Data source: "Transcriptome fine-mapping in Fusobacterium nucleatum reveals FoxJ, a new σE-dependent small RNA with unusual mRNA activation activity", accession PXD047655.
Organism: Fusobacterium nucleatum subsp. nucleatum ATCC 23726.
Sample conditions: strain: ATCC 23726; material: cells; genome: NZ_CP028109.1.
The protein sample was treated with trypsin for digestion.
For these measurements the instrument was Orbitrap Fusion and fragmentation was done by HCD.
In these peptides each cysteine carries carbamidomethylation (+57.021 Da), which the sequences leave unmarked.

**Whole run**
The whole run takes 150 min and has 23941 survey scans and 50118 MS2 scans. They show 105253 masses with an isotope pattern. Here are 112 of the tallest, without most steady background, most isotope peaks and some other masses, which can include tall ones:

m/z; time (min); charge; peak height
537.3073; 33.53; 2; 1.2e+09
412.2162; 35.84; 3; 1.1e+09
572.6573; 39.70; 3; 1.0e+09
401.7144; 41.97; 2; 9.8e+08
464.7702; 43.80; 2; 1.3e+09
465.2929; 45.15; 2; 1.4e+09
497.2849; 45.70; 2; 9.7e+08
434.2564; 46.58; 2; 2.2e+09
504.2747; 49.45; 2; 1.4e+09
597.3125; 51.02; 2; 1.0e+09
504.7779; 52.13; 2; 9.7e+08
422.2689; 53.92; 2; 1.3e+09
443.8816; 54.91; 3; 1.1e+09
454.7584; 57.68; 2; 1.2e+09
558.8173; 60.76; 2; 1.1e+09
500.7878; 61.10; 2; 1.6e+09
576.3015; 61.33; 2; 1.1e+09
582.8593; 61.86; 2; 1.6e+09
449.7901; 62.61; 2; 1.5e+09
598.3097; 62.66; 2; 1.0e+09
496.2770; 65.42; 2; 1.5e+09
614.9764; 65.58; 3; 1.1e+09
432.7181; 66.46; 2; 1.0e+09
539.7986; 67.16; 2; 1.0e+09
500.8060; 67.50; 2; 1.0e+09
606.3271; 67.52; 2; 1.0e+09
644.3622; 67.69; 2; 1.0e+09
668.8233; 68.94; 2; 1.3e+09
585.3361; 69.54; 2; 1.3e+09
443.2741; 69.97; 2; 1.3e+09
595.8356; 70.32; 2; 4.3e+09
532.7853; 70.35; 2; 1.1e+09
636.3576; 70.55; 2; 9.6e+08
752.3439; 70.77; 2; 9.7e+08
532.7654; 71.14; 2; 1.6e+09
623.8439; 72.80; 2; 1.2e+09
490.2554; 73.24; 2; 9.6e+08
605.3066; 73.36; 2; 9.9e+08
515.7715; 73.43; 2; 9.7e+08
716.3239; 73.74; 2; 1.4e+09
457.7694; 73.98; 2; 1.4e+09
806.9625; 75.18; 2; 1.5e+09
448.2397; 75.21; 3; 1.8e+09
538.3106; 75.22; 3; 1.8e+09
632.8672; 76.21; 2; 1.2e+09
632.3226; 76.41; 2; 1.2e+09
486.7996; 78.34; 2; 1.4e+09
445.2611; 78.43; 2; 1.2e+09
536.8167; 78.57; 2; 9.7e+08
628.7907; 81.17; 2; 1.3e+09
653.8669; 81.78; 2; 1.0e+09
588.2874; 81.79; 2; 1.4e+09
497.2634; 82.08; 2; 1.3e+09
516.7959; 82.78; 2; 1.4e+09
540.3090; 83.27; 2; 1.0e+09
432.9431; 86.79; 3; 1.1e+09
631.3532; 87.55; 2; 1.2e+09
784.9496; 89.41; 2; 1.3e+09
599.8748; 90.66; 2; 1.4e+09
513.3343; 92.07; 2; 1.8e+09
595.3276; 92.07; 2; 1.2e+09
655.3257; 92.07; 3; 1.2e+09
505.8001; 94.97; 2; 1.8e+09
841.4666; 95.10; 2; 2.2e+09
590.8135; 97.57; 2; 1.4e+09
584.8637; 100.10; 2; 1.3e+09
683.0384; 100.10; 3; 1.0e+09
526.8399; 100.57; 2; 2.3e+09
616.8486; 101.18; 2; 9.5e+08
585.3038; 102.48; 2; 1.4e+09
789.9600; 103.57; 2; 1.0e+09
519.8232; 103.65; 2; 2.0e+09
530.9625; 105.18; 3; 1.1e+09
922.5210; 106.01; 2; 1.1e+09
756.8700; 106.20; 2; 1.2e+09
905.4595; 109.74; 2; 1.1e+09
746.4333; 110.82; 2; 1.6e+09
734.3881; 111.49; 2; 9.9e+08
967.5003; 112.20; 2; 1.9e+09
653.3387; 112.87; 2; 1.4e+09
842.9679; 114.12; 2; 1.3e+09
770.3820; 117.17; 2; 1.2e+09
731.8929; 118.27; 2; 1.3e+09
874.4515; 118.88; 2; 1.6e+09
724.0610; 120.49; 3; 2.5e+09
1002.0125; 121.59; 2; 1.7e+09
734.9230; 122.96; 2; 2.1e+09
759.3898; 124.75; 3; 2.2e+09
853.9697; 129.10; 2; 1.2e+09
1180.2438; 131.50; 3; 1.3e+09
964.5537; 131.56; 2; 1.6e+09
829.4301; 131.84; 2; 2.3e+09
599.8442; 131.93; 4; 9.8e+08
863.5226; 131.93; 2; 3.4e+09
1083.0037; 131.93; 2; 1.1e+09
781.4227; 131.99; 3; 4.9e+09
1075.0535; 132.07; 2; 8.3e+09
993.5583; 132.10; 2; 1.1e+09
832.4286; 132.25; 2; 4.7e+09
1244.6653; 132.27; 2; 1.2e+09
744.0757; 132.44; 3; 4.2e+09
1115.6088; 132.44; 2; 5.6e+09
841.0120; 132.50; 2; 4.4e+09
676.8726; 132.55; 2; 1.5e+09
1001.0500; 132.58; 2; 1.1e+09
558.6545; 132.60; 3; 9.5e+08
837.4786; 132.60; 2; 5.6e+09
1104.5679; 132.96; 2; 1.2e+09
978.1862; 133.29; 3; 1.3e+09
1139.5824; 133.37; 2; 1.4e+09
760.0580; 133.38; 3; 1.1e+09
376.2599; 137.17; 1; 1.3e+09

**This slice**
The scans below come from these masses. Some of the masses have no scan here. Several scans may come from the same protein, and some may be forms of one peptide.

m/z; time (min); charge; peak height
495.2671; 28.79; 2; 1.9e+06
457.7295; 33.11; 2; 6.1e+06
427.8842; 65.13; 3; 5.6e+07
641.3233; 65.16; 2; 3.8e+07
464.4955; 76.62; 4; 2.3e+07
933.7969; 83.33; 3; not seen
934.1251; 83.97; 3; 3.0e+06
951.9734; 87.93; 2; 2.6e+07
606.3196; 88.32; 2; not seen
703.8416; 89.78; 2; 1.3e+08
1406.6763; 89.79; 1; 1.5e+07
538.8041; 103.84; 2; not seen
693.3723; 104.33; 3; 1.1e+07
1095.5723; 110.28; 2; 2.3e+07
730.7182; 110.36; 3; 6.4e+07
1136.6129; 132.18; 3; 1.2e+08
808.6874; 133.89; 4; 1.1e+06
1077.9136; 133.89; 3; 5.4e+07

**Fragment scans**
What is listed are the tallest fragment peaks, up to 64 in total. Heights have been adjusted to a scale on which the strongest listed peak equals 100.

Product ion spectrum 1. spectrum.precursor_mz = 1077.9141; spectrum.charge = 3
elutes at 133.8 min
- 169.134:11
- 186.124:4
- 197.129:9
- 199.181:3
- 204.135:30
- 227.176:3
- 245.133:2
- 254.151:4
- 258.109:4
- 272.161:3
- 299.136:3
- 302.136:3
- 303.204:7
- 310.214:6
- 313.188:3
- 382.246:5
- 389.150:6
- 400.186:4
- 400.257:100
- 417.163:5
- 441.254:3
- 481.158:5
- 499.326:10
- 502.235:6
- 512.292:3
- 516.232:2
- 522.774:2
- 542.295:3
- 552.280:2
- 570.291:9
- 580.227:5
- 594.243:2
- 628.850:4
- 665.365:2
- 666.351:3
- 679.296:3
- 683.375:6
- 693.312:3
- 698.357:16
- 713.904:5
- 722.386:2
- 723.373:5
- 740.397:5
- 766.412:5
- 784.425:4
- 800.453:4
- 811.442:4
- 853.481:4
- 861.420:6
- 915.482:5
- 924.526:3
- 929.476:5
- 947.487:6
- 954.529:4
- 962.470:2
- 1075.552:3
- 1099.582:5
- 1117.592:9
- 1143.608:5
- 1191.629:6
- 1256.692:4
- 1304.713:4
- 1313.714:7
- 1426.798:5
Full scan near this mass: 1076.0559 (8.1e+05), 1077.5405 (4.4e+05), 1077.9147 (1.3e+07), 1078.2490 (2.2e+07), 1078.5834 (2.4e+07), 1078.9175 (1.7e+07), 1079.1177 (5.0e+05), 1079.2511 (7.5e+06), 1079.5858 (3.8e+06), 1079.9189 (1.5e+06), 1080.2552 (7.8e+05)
Putative peptide: GIPSNTGLLTYPVLMAADILIYDSDVVPVGK (95%)
From: Tryptophan--tRNA ligase (trpS, Q8RGA3)
Fragment assignments:
y2	204.14
y3	303.20
y4	400.26
y5	499.33
y8	800.45
y9	915.48
y11	1191.63
y12	1304.71
b6	570.29
b8	740.40
b9	853.48
b10	954.53
b11	1117.59
b13	1313.71
b14	1426.80
y2-H2O	186.12
y4-H2O	382.25
b6-H2O	552.28
b8-H2O	722.39
b8-NH3	723.37
b11-H2O	1099.58
a6	542.30
int(PV-CO)	169.13
int(PV)	197.13
int(LL-CO)	199.18
int(LL)	227.18
int(LM)	245.13
int(PVG)	254.15
int(AAD)	258.11
int(TGL)	272.16
int(PSN)	299.14
int(SDV)	302.14
int(PVL)	310.21
int(MAAD)	389.15
int(PSNT)	400.19
int(DSDV)	417.16
int(PVLM)	441.25
int(YDSD)	481.16
int(PVLMA)	512.29

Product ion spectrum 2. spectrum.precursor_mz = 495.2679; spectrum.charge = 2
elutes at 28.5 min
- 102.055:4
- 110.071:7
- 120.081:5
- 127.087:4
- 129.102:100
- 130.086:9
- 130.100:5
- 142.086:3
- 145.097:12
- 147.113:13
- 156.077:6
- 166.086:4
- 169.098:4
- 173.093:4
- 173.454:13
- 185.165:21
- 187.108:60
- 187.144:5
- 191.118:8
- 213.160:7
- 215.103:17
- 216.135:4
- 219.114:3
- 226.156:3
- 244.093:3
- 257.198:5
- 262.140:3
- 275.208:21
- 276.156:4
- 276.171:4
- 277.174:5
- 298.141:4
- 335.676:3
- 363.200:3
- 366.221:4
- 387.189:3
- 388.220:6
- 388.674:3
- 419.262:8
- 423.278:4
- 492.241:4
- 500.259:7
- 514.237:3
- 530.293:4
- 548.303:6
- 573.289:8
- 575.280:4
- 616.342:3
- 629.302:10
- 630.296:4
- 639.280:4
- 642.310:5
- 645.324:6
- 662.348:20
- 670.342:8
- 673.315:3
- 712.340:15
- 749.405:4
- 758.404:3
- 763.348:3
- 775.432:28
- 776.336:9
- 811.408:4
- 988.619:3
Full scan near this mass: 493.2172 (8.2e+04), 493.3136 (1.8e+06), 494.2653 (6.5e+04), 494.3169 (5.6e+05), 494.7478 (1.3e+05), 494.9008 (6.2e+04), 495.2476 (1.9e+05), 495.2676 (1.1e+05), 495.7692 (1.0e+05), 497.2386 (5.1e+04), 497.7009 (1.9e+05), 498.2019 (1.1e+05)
Putative peptide: DVLNEGSKK (99%)
From: Tryptophan--tRNA ligase (trpS, Q8RGA3)
Fragment assignments:
y1	147.11
y2	275.21
y4	419.26
y5	548.30
y6	662.35
y7	775.43
y7(2+)	388.22
b2	215.10
y1-H2O	129.10
y1-NH3	130.09
y2-H2O	257.20
y5-H2O	530.29
y6-NH3	645.32
y7-NH3	758.40
a2	187.11
E immonium	102.06

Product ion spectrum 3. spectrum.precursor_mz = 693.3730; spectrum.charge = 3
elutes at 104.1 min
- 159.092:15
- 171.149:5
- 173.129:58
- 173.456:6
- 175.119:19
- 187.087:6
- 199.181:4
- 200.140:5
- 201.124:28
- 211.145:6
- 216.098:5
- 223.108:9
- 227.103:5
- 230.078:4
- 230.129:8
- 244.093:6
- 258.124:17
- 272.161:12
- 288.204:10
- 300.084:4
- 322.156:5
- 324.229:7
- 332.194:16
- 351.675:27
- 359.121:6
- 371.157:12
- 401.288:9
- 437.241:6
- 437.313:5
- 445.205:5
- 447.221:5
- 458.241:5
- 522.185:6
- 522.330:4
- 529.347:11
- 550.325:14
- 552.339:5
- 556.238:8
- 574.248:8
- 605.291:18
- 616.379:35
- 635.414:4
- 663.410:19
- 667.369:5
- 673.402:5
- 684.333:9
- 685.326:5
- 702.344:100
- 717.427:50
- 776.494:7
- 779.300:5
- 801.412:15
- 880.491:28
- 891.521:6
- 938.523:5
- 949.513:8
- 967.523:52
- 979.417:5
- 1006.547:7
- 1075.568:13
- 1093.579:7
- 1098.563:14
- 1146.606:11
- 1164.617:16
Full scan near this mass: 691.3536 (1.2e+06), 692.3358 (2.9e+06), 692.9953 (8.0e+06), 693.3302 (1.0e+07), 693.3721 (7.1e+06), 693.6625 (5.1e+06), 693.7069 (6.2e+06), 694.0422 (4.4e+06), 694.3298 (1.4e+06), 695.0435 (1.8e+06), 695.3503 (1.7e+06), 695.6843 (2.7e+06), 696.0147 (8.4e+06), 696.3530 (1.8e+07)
Putative peptide: LPEPLILDDSAIVPGTDGQK (99%)
From: Tryptophan--tRNA ligase (trpS, Q8RGA3)
Fragment assignments:
y3	332.19
y4	447.22
y6	605.29
y7	702.34
y7(2+)	351.68
y8	801.41
b2	211.15
b4	437.24
b5	550.33
b6	663.41
b7	776.49
b8	891.52
b9	1006.55
b10	1093.58
b11	1164.62
y7-H2O	684.33
y10-H2O	967.52
b10-H2O	1075.57
b11-H2O	1146.61
a5	522.33
a6	635.41
int(PE)	227.10
int(PLI)	324.23
int(PGTD)	371.16
int(PLIL)	437.31
int(PLILD)	552.34
int(PGTDGQ)	556.24
int(PLILDD)	667.37
Probable second peptide in the scan: TVAWYDNEMSYTSQLIR (3+, m/z 693.00): y1 175.12, b2 201.12, b3 272.16, y2 288.20, y3 401.29, b4 458.24, y4 529.35, y5 616.38, y6 717.43, y7 880.49, b8 979.42, y9 1098.56

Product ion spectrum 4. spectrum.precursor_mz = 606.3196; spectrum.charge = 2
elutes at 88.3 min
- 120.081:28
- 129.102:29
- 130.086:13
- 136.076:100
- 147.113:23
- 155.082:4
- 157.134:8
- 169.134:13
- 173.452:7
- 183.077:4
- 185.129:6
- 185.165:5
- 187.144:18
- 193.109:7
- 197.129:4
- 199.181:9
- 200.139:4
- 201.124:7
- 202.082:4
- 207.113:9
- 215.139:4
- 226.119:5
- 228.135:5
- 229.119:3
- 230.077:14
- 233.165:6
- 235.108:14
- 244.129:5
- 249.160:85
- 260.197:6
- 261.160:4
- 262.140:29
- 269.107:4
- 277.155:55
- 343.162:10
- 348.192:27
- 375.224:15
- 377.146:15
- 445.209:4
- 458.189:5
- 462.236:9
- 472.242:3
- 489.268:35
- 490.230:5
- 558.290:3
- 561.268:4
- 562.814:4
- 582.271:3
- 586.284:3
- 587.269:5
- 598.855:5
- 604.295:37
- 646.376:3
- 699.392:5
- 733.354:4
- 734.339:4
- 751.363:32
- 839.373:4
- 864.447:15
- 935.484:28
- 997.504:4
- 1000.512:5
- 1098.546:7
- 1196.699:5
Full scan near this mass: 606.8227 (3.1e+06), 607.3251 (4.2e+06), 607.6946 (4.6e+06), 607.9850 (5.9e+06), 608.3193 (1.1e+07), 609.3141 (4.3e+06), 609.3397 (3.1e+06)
Putative peptide: IYALFN[Deamidated]NIDK (95%)
From: Tryptophan--tRNA ligase (trpS, Q8RGA3)
Fragment assignments:
y1	147.11
y2	262.14
y3	375.22
y4	489.27
y5	604.30
y6	751.36
y7	864.45
y8	935.48
y9	1098.55
b2	277.16
b3	348.19
y1-H2O	129.10
y1-NH3	130.09
y2-H2O	244.13
y4-NH3	472.24
y5-H2O	586.28
y5-NH3	587.27
y6-H2O	733.35
y6-NH3	734.34
a2	249.16
int(AL-CO)	157.13
int(AL)	185.13
int(NI-CO)	200.14
int(ID-CO)	201.12
int(N[Deamidated]N-CO)	202.08
int(YA-CO)	207.11
int(NI)	228.14
int(ID)	229.12
int(N[Deamidated]N)	230.08
int(LF-CO)	233.17
int(YA)	235.11
int(LF)	261.16
int(N[Deamidated]NI)	343.16
int(FN[Deamidated]N)	377.15
int(N[Deamidated]NID)	458.19
int(LFN[Deamidated]N)	490.23
F immonium	120.08
Y immonium	136.08

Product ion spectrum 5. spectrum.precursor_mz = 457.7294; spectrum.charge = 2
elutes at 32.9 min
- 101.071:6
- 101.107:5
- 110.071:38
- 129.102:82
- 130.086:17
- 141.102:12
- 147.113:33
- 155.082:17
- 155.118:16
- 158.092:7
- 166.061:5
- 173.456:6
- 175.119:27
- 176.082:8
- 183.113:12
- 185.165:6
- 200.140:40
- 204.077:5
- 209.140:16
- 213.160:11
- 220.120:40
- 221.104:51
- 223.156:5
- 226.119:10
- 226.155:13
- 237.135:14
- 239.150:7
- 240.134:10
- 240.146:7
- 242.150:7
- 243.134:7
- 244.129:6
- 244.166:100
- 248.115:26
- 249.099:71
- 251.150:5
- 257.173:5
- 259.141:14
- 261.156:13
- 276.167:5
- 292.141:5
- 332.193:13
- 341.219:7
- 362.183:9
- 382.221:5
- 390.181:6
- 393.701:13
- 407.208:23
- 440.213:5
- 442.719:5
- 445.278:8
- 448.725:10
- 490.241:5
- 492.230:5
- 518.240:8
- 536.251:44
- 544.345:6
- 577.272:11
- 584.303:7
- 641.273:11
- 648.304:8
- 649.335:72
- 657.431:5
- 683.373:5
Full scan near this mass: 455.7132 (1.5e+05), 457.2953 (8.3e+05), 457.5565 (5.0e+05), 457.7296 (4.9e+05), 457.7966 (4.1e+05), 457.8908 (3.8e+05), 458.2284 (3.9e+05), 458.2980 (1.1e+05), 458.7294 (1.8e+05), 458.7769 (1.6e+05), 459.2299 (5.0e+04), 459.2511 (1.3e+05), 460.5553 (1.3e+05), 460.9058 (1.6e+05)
Putative peptide: QHLEMTR (99%)
From: Tryptophan--tRNA ligase (trpS, Q8RGA3)
Fragment assignments:
y1	175.12
y2	276.17
y3	407.21
y4	536.25
y5	649.34
y6(2+)	393.70
y1-NH3	158.09
y2-NH3	259.14
y3-NH3	390.18
y4-H2O	518.24
b2-H2O	248.12
b2-NH3	249.10
b3-NH3	362.18
b4-H2O	490.24
a1	101.07
prec-H2O(2+)	448.73
H immonium	110.07
Probable second peptide in the scan: KQIVIANK (2+, m/z 457.30): y1 147.11, y2 261.16, y3 332.19, y4 445.28, y5 544.35, y6 657.43

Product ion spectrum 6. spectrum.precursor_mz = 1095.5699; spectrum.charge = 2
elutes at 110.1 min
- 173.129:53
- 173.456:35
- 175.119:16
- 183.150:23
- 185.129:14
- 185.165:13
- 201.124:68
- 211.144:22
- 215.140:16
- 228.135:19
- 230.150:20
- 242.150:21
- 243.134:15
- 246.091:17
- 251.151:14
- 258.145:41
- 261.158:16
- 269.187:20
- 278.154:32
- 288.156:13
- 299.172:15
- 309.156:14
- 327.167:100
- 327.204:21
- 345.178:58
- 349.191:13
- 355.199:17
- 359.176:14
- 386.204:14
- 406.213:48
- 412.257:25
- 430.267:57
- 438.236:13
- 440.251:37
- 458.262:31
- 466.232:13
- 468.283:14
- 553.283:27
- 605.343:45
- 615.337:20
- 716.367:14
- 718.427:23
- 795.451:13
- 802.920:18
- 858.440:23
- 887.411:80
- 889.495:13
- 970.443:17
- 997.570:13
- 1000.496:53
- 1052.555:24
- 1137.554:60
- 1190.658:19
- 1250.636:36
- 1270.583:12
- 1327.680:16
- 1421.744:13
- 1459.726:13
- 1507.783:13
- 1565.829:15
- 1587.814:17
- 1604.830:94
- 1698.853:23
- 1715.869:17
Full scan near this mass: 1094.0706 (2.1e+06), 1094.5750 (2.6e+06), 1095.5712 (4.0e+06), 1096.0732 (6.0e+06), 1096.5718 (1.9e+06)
Putative peptide: SLSGIQPSGILHIGNYFGAMK (99%)
From: Tryptophan--tRNA ligase (trpS, Q8RGA3)
Fragment assignments:
y2	278.15
y3	349.19
y4	406.21
y5	553.28
y8	887.41
y9	1000.50
y10	1137.55
y11	1250.64
y14	1507.78
y15	1604.83
y15(2+)	802.92
b2	201.12
b3	288.16
b4	345.18
b5	458.26
b12	1190.66
y15-NH3	1587.81
y16-NH3	1715.87
y16-NH3(2+)	858.44
b4-H2O	327.17
b5-H2O	440.25
a2	173.13
a5	430.27
int(IQ)	242.15
int(LH)	251.15
int(LSG)	258.15
int(GIQ)	299.17
int(PSGI)	355.20
int(SGIQ)	386.20
int(PSGIL)	468.28
int(PSGILH)	605.34

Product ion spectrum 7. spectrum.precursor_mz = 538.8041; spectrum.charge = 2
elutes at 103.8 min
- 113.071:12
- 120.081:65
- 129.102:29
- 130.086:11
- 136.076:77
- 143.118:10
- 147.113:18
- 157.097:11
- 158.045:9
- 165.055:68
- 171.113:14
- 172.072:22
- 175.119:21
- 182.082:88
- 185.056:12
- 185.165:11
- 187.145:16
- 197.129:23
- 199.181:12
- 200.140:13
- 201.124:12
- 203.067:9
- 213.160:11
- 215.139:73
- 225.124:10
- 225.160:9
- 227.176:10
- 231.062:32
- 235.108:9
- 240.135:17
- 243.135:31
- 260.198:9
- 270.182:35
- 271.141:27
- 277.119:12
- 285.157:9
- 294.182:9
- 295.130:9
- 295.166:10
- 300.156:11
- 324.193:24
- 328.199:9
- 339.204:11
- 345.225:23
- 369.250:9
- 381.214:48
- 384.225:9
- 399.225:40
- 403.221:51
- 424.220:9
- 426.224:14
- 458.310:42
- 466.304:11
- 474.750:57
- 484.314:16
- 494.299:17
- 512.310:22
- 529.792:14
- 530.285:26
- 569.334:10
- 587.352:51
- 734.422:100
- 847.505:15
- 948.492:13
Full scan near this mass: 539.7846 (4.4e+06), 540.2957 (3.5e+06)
Putative peptide: EIVGLVGNIY (99%)
From: Tryptophan--tRNA ligase (trpS, Q8RGA3)
Fragment assignments:
y1	182.08
y2	295.17
b2	243.14
b4	399.23
b5	512.31
b2-H2O	225.12
b3-H2O	324.19
b4-H2O	381.21
b5-H2O	494.30
a2	215.14
a5	484.31
int(IVG)	270.18
int(VGN)	271.14
int(GNI)	285.16
int(VGLV)	369.25
int(LVGN)	384.23
Y immonium	136.08

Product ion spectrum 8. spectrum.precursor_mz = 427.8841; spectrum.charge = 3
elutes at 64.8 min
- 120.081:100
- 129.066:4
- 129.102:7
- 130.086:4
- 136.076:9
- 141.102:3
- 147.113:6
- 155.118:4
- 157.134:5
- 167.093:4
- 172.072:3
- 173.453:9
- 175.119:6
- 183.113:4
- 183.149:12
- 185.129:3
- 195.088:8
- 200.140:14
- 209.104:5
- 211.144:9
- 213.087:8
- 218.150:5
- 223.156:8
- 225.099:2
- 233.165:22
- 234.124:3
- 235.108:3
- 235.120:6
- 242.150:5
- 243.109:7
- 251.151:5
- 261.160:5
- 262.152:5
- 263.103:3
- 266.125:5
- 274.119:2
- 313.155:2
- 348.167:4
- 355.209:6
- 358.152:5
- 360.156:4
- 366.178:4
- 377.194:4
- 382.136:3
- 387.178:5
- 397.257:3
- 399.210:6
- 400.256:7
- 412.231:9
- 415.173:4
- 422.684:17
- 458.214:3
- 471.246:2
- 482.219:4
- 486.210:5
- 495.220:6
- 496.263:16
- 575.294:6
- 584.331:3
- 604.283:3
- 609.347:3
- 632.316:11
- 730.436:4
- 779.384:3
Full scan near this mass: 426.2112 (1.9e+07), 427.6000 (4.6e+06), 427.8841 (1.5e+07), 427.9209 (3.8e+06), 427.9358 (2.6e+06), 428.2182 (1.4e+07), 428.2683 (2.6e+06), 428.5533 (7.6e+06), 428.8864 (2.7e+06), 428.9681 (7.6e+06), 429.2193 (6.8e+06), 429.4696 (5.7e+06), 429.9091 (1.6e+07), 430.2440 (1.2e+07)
Putative peptide: FLAGNFGYGHAK (99%)
From: Tryptophan--tRNA ligase (trpS, Q8RGA3)
Fragment assignments:
y1	147.11
y2	218.15
y3	355.21
y4	412.23
y5	575.29
y6	632.32
y7	779.38
b2	261.16
y1-H2O	129.10
y1-NH3	130.09
y2-H2O	200.14
a2	233.17
int(AG)	129.07
int(LA-CO)	157.13
int(GH-CO)	167.09
int(GN)	172.07
int(LA)	185.13
int(GH)	195.09
int(HA)	209.10
int(LAG)	242.15
int(AGN)	243.11
int(GHA)	266.13
int(YGH)	358.15
int(GYGH)	415.17
F immonium	120.08
Y immonium	136.08

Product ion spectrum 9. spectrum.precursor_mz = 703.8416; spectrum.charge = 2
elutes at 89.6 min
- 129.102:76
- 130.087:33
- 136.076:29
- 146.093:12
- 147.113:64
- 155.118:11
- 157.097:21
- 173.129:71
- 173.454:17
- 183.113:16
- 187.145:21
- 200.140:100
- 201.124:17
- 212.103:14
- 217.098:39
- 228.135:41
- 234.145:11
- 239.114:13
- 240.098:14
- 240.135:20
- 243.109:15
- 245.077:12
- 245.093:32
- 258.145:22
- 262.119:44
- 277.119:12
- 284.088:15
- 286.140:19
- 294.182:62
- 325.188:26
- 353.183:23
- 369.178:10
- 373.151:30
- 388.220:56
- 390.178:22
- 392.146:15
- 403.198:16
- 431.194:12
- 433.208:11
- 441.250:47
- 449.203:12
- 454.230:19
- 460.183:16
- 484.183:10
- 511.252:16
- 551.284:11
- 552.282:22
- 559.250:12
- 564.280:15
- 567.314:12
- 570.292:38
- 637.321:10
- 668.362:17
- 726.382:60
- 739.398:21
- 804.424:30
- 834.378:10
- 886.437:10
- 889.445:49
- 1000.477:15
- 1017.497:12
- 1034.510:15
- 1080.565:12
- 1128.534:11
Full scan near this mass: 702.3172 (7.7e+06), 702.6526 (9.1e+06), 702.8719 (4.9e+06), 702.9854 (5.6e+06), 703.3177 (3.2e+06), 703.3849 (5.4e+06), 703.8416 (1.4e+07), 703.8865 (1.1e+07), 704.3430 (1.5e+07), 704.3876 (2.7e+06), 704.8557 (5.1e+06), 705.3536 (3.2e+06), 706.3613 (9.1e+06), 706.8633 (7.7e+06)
Putative peptide: FNQQYGVEFFK (99%)
From: Tryptophan--tRNA ligase (trpS, Q8RGA3)
Fragment assignments:
y1	147.11
y2	294.18
y3	441.25
y4	570.29
y6	726.38
y7	889.45
y8	1017.50
b2	262.12
b3	390.18
y1-H2O	129.10
y1-NH3	130.09
y4-H2O	552.28
y8-NH3	1000.48
y9-NH3	1128.53
y9-H2O(2+)	564.28
b2-NH3	245.09
b3-NH3	373.15
int(GVE)	286.14
int(GVEF)	433.21
int(YGVE)	449.20
Y immonium	136.08

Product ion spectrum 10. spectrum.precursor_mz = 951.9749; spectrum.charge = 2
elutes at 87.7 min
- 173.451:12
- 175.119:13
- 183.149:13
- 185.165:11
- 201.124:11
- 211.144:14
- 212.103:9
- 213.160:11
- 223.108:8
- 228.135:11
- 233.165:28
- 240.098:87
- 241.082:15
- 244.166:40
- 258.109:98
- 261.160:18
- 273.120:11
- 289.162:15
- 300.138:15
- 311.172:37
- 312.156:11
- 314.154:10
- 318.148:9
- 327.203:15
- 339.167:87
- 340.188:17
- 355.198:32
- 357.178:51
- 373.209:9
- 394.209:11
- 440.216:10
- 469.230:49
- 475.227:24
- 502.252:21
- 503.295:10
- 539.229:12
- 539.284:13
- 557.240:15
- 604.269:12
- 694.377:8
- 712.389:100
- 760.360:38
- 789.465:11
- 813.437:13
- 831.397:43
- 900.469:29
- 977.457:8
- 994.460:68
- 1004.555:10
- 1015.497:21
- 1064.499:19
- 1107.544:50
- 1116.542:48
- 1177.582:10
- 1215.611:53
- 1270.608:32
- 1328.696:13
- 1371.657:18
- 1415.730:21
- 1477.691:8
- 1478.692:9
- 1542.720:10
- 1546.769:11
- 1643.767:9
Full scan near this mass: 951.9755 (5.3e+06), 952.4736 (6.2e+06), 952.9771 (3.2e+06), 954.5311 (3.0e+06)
Putative peptide: EQVMSIVTDSTPLEEPK (99%)
From: Tryptophan--tRNA ligase (trpS, Q8RGA3)
Fragment assignments:
y2	244.17
y3	373.21
y4	502.25
y6	712.39
y7	813.44
y8	900.47
y9	1015.50
y10	1116.54
y11	1215.61
y12	1328.70
y13	1415.73
y14	1546.77
b2	258.11
b3	357.18
y3-H2O	355.20
y6-H2O	694.38
b2-H2O	240.10
b2-NH3	241.08
b3-H2O	339.17
b5-H2O	557.24
b12-H2O	1270.61
int(PL-CO)	183.15
int(IV-CO)	185.17
int(SI)	201.12
int(PL)	211.14
int(IV)	213.16
int(QV)	228.14
int(VMS-H2O)	300.14
int(VMS)	318.15
int(PLE)	340.19
int(PLEE)	469.23

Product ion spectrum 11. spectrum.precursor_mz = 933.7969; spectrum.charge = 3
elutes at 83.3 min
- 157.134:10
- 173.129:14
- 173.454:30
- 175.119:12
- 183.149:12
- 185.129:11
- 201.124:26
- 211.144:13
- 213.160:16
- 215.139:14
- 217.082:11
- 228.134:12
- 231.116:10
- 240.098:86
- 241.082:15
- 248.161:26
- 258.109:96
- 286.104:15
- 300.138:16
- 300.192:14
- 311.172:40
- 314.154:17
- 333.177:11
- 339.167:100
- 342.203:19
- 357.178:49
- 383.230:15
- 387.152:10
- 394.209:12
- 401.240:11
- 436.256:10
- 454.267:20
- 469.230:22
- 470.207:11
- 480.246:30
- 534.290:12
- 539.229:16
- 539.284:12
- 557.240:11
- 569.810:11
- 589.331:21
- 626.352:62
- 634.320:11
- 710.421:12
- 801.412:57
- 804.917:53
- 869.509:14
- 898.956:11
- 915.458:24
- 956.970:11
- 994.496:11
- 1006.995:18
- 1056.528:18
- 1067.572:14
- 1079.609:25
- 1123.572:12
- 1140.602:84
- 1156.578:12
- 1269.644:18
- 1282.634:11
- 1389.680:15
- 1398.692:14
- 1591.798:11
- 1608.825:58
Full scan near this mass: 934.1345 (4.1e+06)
Compared with scan 10, this peptide measures about 896.43 Da heavier. Shared peaks include scan 10's b2 and b3. Moved by the same mass: that scan's y2 to 1140.60 (y10 here), y3 to 1269.64 (y11 here), y4 to 1398.69 (y12 here), y6 to 1608.83 (y14 here).
Putative peptide: EQVMSIVTDSTPLEEPKNPDNNITK (99%)
From: a variant or close relative of Tryptophan--tRNA ligase (trpS, Q8RGA3)
Fragment assignments:
y2	248.16
y5	589.33
y7	801.41
y8	915.46
y10	1140.60
y11	1269.64
y12	1398.69
y14	1608.83
y14(2+)	804.92
y16(2+)	898.96
y18(2+)	1007.00
y19(2+)	1056.53
y21(2+)	1156.58
b2	258.11
b3	357.18
y10-NH3	1123.57
y14-NH3	1591.80
b2-H2O	240.10
b2-NH3	241.08
b3-H2O	339.17
b4-H2O	470.21
b5-H2O	557.24
int(SI-CO)	173.13
int(PL-CO)	183.15
int(SI)	201.12
int(PL)	211.14
int(IV)	213.16
int(IT)	215.14
int(TD)	217.08
int(QV)	228.13
int(VM)	231.12
int(SIV)	300.19
int(SIVT)	401.24
int(PLEE)	469.23

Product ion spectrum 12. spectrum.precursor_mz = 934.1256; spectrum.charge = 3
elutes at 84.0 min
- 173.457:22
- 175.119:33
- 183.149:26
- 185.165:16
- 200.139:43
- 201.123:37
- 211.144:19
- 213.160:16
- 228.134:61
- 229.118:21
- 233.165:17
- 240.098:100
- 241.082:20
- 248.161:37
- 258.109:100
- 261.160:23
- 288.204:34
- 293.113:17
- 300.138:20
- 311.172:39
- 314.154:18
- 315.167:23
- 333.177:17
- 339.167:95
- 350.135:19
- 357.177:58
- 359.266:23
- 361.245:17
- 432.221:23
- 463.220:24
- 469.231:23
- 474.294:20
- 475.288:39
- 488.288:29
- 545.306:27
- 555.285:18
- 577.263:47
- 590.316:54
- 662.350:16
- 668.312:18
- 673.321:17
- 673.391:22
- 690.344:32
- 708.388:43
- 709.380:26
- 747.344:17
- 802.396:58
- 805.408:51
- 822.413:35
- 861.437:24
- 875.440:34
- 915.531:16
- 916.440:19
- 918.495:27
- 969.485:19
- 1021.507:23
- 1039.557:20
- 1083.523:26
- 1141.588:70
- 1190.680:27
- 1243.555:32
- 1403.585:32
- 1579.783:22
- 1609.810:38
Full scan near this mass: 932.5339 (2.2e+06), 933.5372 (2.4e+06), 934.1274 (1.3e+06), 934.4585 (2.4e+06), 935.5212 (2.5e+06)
Relative to scan 11, the neutral mass is about 0.99 Da heavier. Recurring here: scan 11's b2, b3 and y2. Shifted by that mass: scan 11's y5 to 590.32, y7 to 802.40, y8 to 916.44, y10 to 1141.59, y14 to 1609.81.
Putative peptide: EQVMSIVTDSTPLEEPKNPDN[Deamidated]NITK (85%) / EQVMSIVTDSTPLEEPKNPDNN[Deamidated]ITK (5%)
From: a variant or close relative of Tryptophan--tRNA ligase (trpS, Q8RGA3)
Fragment assignments (first sequence):
y2	248.16
y3	361.25
y4	475.29
y5	590.32
y7	802.40
y8	916.44
y10	1141.59
y14	1609.81
y14(2+)	805.41
b2	258.11
b3	357.18
b2-H2O	240.10
b2-NH3	241.08
b3-H2O	339.17
int(PLEE)	469.23

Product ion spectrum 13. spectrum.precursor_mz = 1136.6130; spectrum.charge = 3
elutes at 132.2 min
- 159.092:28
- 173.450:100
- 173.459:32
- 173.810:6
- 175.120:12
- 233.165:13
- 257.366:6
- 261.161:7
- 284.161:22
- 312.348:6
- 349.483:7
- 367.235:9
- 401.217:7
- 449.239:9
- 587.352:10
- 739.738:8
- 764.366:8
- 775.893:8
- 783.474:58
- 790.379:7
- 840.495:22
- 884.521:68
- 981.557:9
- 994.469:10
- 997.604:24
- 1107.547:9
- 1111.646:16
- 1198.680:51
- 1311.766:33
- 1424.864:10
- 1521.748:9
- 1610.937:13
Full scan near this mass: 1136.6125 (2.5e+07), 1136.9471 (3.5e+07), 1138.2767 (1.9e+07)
Putative peptide: STIFLQSNVPEHTELTWLLSNITPVGLLER (90%)
From: Tryptophan--tRNA ligase (trpS, Q8RGA3)
Fragment assignments:
y1	175.12
y5	587.35
y7	783.47
y8	884.52
y9	997.60
y10	1111.65
y11	1198.68
y12	1311.77
y14	1610.94
b4	449.24
b3-H2O	284.16
int(IF-CO)	233.17
int(IF)	261.16
int(PVGL)	367.24
int(LTW)	401.22
W immonium	159.09

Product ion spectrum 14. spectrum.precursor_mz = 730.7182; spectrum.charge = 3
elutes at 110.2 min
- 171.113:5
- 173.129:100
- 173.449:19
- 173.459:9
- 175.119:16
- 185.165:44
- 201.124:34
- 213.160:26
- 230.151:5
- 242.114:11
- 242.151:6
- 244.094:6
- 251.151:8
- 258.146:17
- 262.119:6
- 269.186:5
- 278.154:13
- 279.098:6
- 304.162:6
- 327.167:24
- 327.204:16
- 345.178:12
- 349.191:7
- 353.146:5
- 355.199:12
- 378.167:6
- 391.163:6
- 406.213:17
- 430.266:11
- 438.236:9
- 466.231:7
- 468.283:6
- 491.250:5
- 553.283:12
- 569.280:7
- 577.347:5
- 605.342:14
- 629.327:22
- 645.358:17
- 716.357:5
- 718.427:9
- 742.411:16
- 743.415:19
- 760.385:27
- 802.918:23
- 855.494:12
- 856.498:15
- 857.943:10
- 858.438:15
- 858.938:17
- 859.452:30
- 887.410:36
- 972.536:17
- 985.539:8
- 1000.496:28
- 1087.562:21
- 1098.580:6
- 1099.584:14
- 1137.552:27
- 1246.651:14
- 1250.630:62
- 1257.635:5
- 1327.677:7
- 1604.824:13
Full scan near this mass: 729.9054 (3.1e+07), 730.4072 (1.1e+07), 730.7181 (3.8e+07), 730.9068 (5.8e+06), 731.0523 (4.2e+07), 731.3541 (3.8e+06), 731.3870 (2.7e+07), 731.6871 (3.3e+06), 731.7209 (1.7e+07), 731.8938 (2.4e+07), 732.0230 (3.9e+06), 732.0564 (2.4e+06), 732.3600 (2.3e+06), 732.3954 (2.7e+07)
Same neutral mass as scan 6, in a different charge state and at about the same time. The peaks in common include that scan's y4, y5, y8, y9, y10, y11, y15 and y15(2+).
Putative peptide: SLSGIQPSGILHIGNYFGAMK (99%)
From: Tryptophan--tRNA ligase (trpS, Q8RGA3)
Fragment assignments:
y2	278.15
y3	349.19
y4	406.21
y5	553.28
y8	887.41
y9	1000.50
y10	1137.55
y10(2+)	569.28
y11	1250.63
y15	1604.82
y15(2+)	802.92
b2	201.12
b4	345.18
y16-H2O(2+)	857.94
y16-NH3(2+)	858.44
b4-H2O	327.17
a2	173.13
int(GI)	171.11
int(PSG)	242.11
int(IQ)	242.15
int(LH)	251.15
int(LSG)	258.15
int(PSGI)	355.20
int(PSGIL)	468.28
int(PSGILH)	605.34
y16-NH3(2+) iso1	858.94
Probable second peptide in the scan: VLFNEILPEIDR (2+, m/z 729.40): y1 175.12, b2 213.16, y5 629.33, y6 742.41, y7 855.49, y9 1098.58

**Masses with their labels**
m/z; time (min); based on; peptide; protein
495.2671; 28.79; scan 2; DVLNEGSKK; trpS
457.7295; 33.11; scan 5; QHLEMTR; trpS
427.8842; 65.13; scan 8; FLAGNFGYGHAK; trpS
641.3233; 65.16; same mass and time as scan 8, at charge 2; FLAGNFGYGHAK; trpS
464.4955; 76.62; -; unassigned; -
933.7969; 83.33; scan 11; EQVMSIVTDSTPLEEPKNPDNNITK; a variant or close relative of trpS
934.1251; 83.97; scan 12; EQVMSIVTDSTPLEEPKNPDN[Deamidated]NITK (site uncertain); a variant or close relative of trpS
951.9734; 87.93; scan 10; EQVMSIVTDSTPLEEPK; trpS
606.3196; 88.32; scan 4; IYALFN[Deamidated]NIDK; trpS
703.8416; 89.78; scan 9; FNQQYGVEFFK; trpS
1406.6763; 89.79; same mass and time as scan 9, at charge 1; FNQQYGVEFFK; trpS
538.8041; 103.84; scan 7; EIVGLVGNIY; trpS
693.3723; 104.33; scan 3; LPEPLILDDSAIVPGTDGQK; trpS
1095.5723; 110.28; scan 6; SLSGIQPSGILHIGNYFGAMK; trpS
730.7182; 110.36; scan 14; SLSGIQPSGILHIGNYFGAMK; trpS
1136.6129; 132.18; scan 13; STIFLQSNVPEHTELTWLLSNITPVGLLER; trpS
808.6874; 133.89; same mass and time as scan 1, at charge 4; GIPSNTGLLTYPVLMAADILIYDSDVVPVGK; trpS
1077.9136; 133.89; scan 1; GIPSNTGLLTYPVLMAADILIYDSDVVPVGK; trpS

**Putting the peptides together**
- Scans 1, 2, 3, 4, 5, 6, 7, 8, 9, 10, 11, 12, 13 and 14: 12 peptides of Tryptophan--tRNA ligase (trpS, Q8RGA3) or of its close relatives.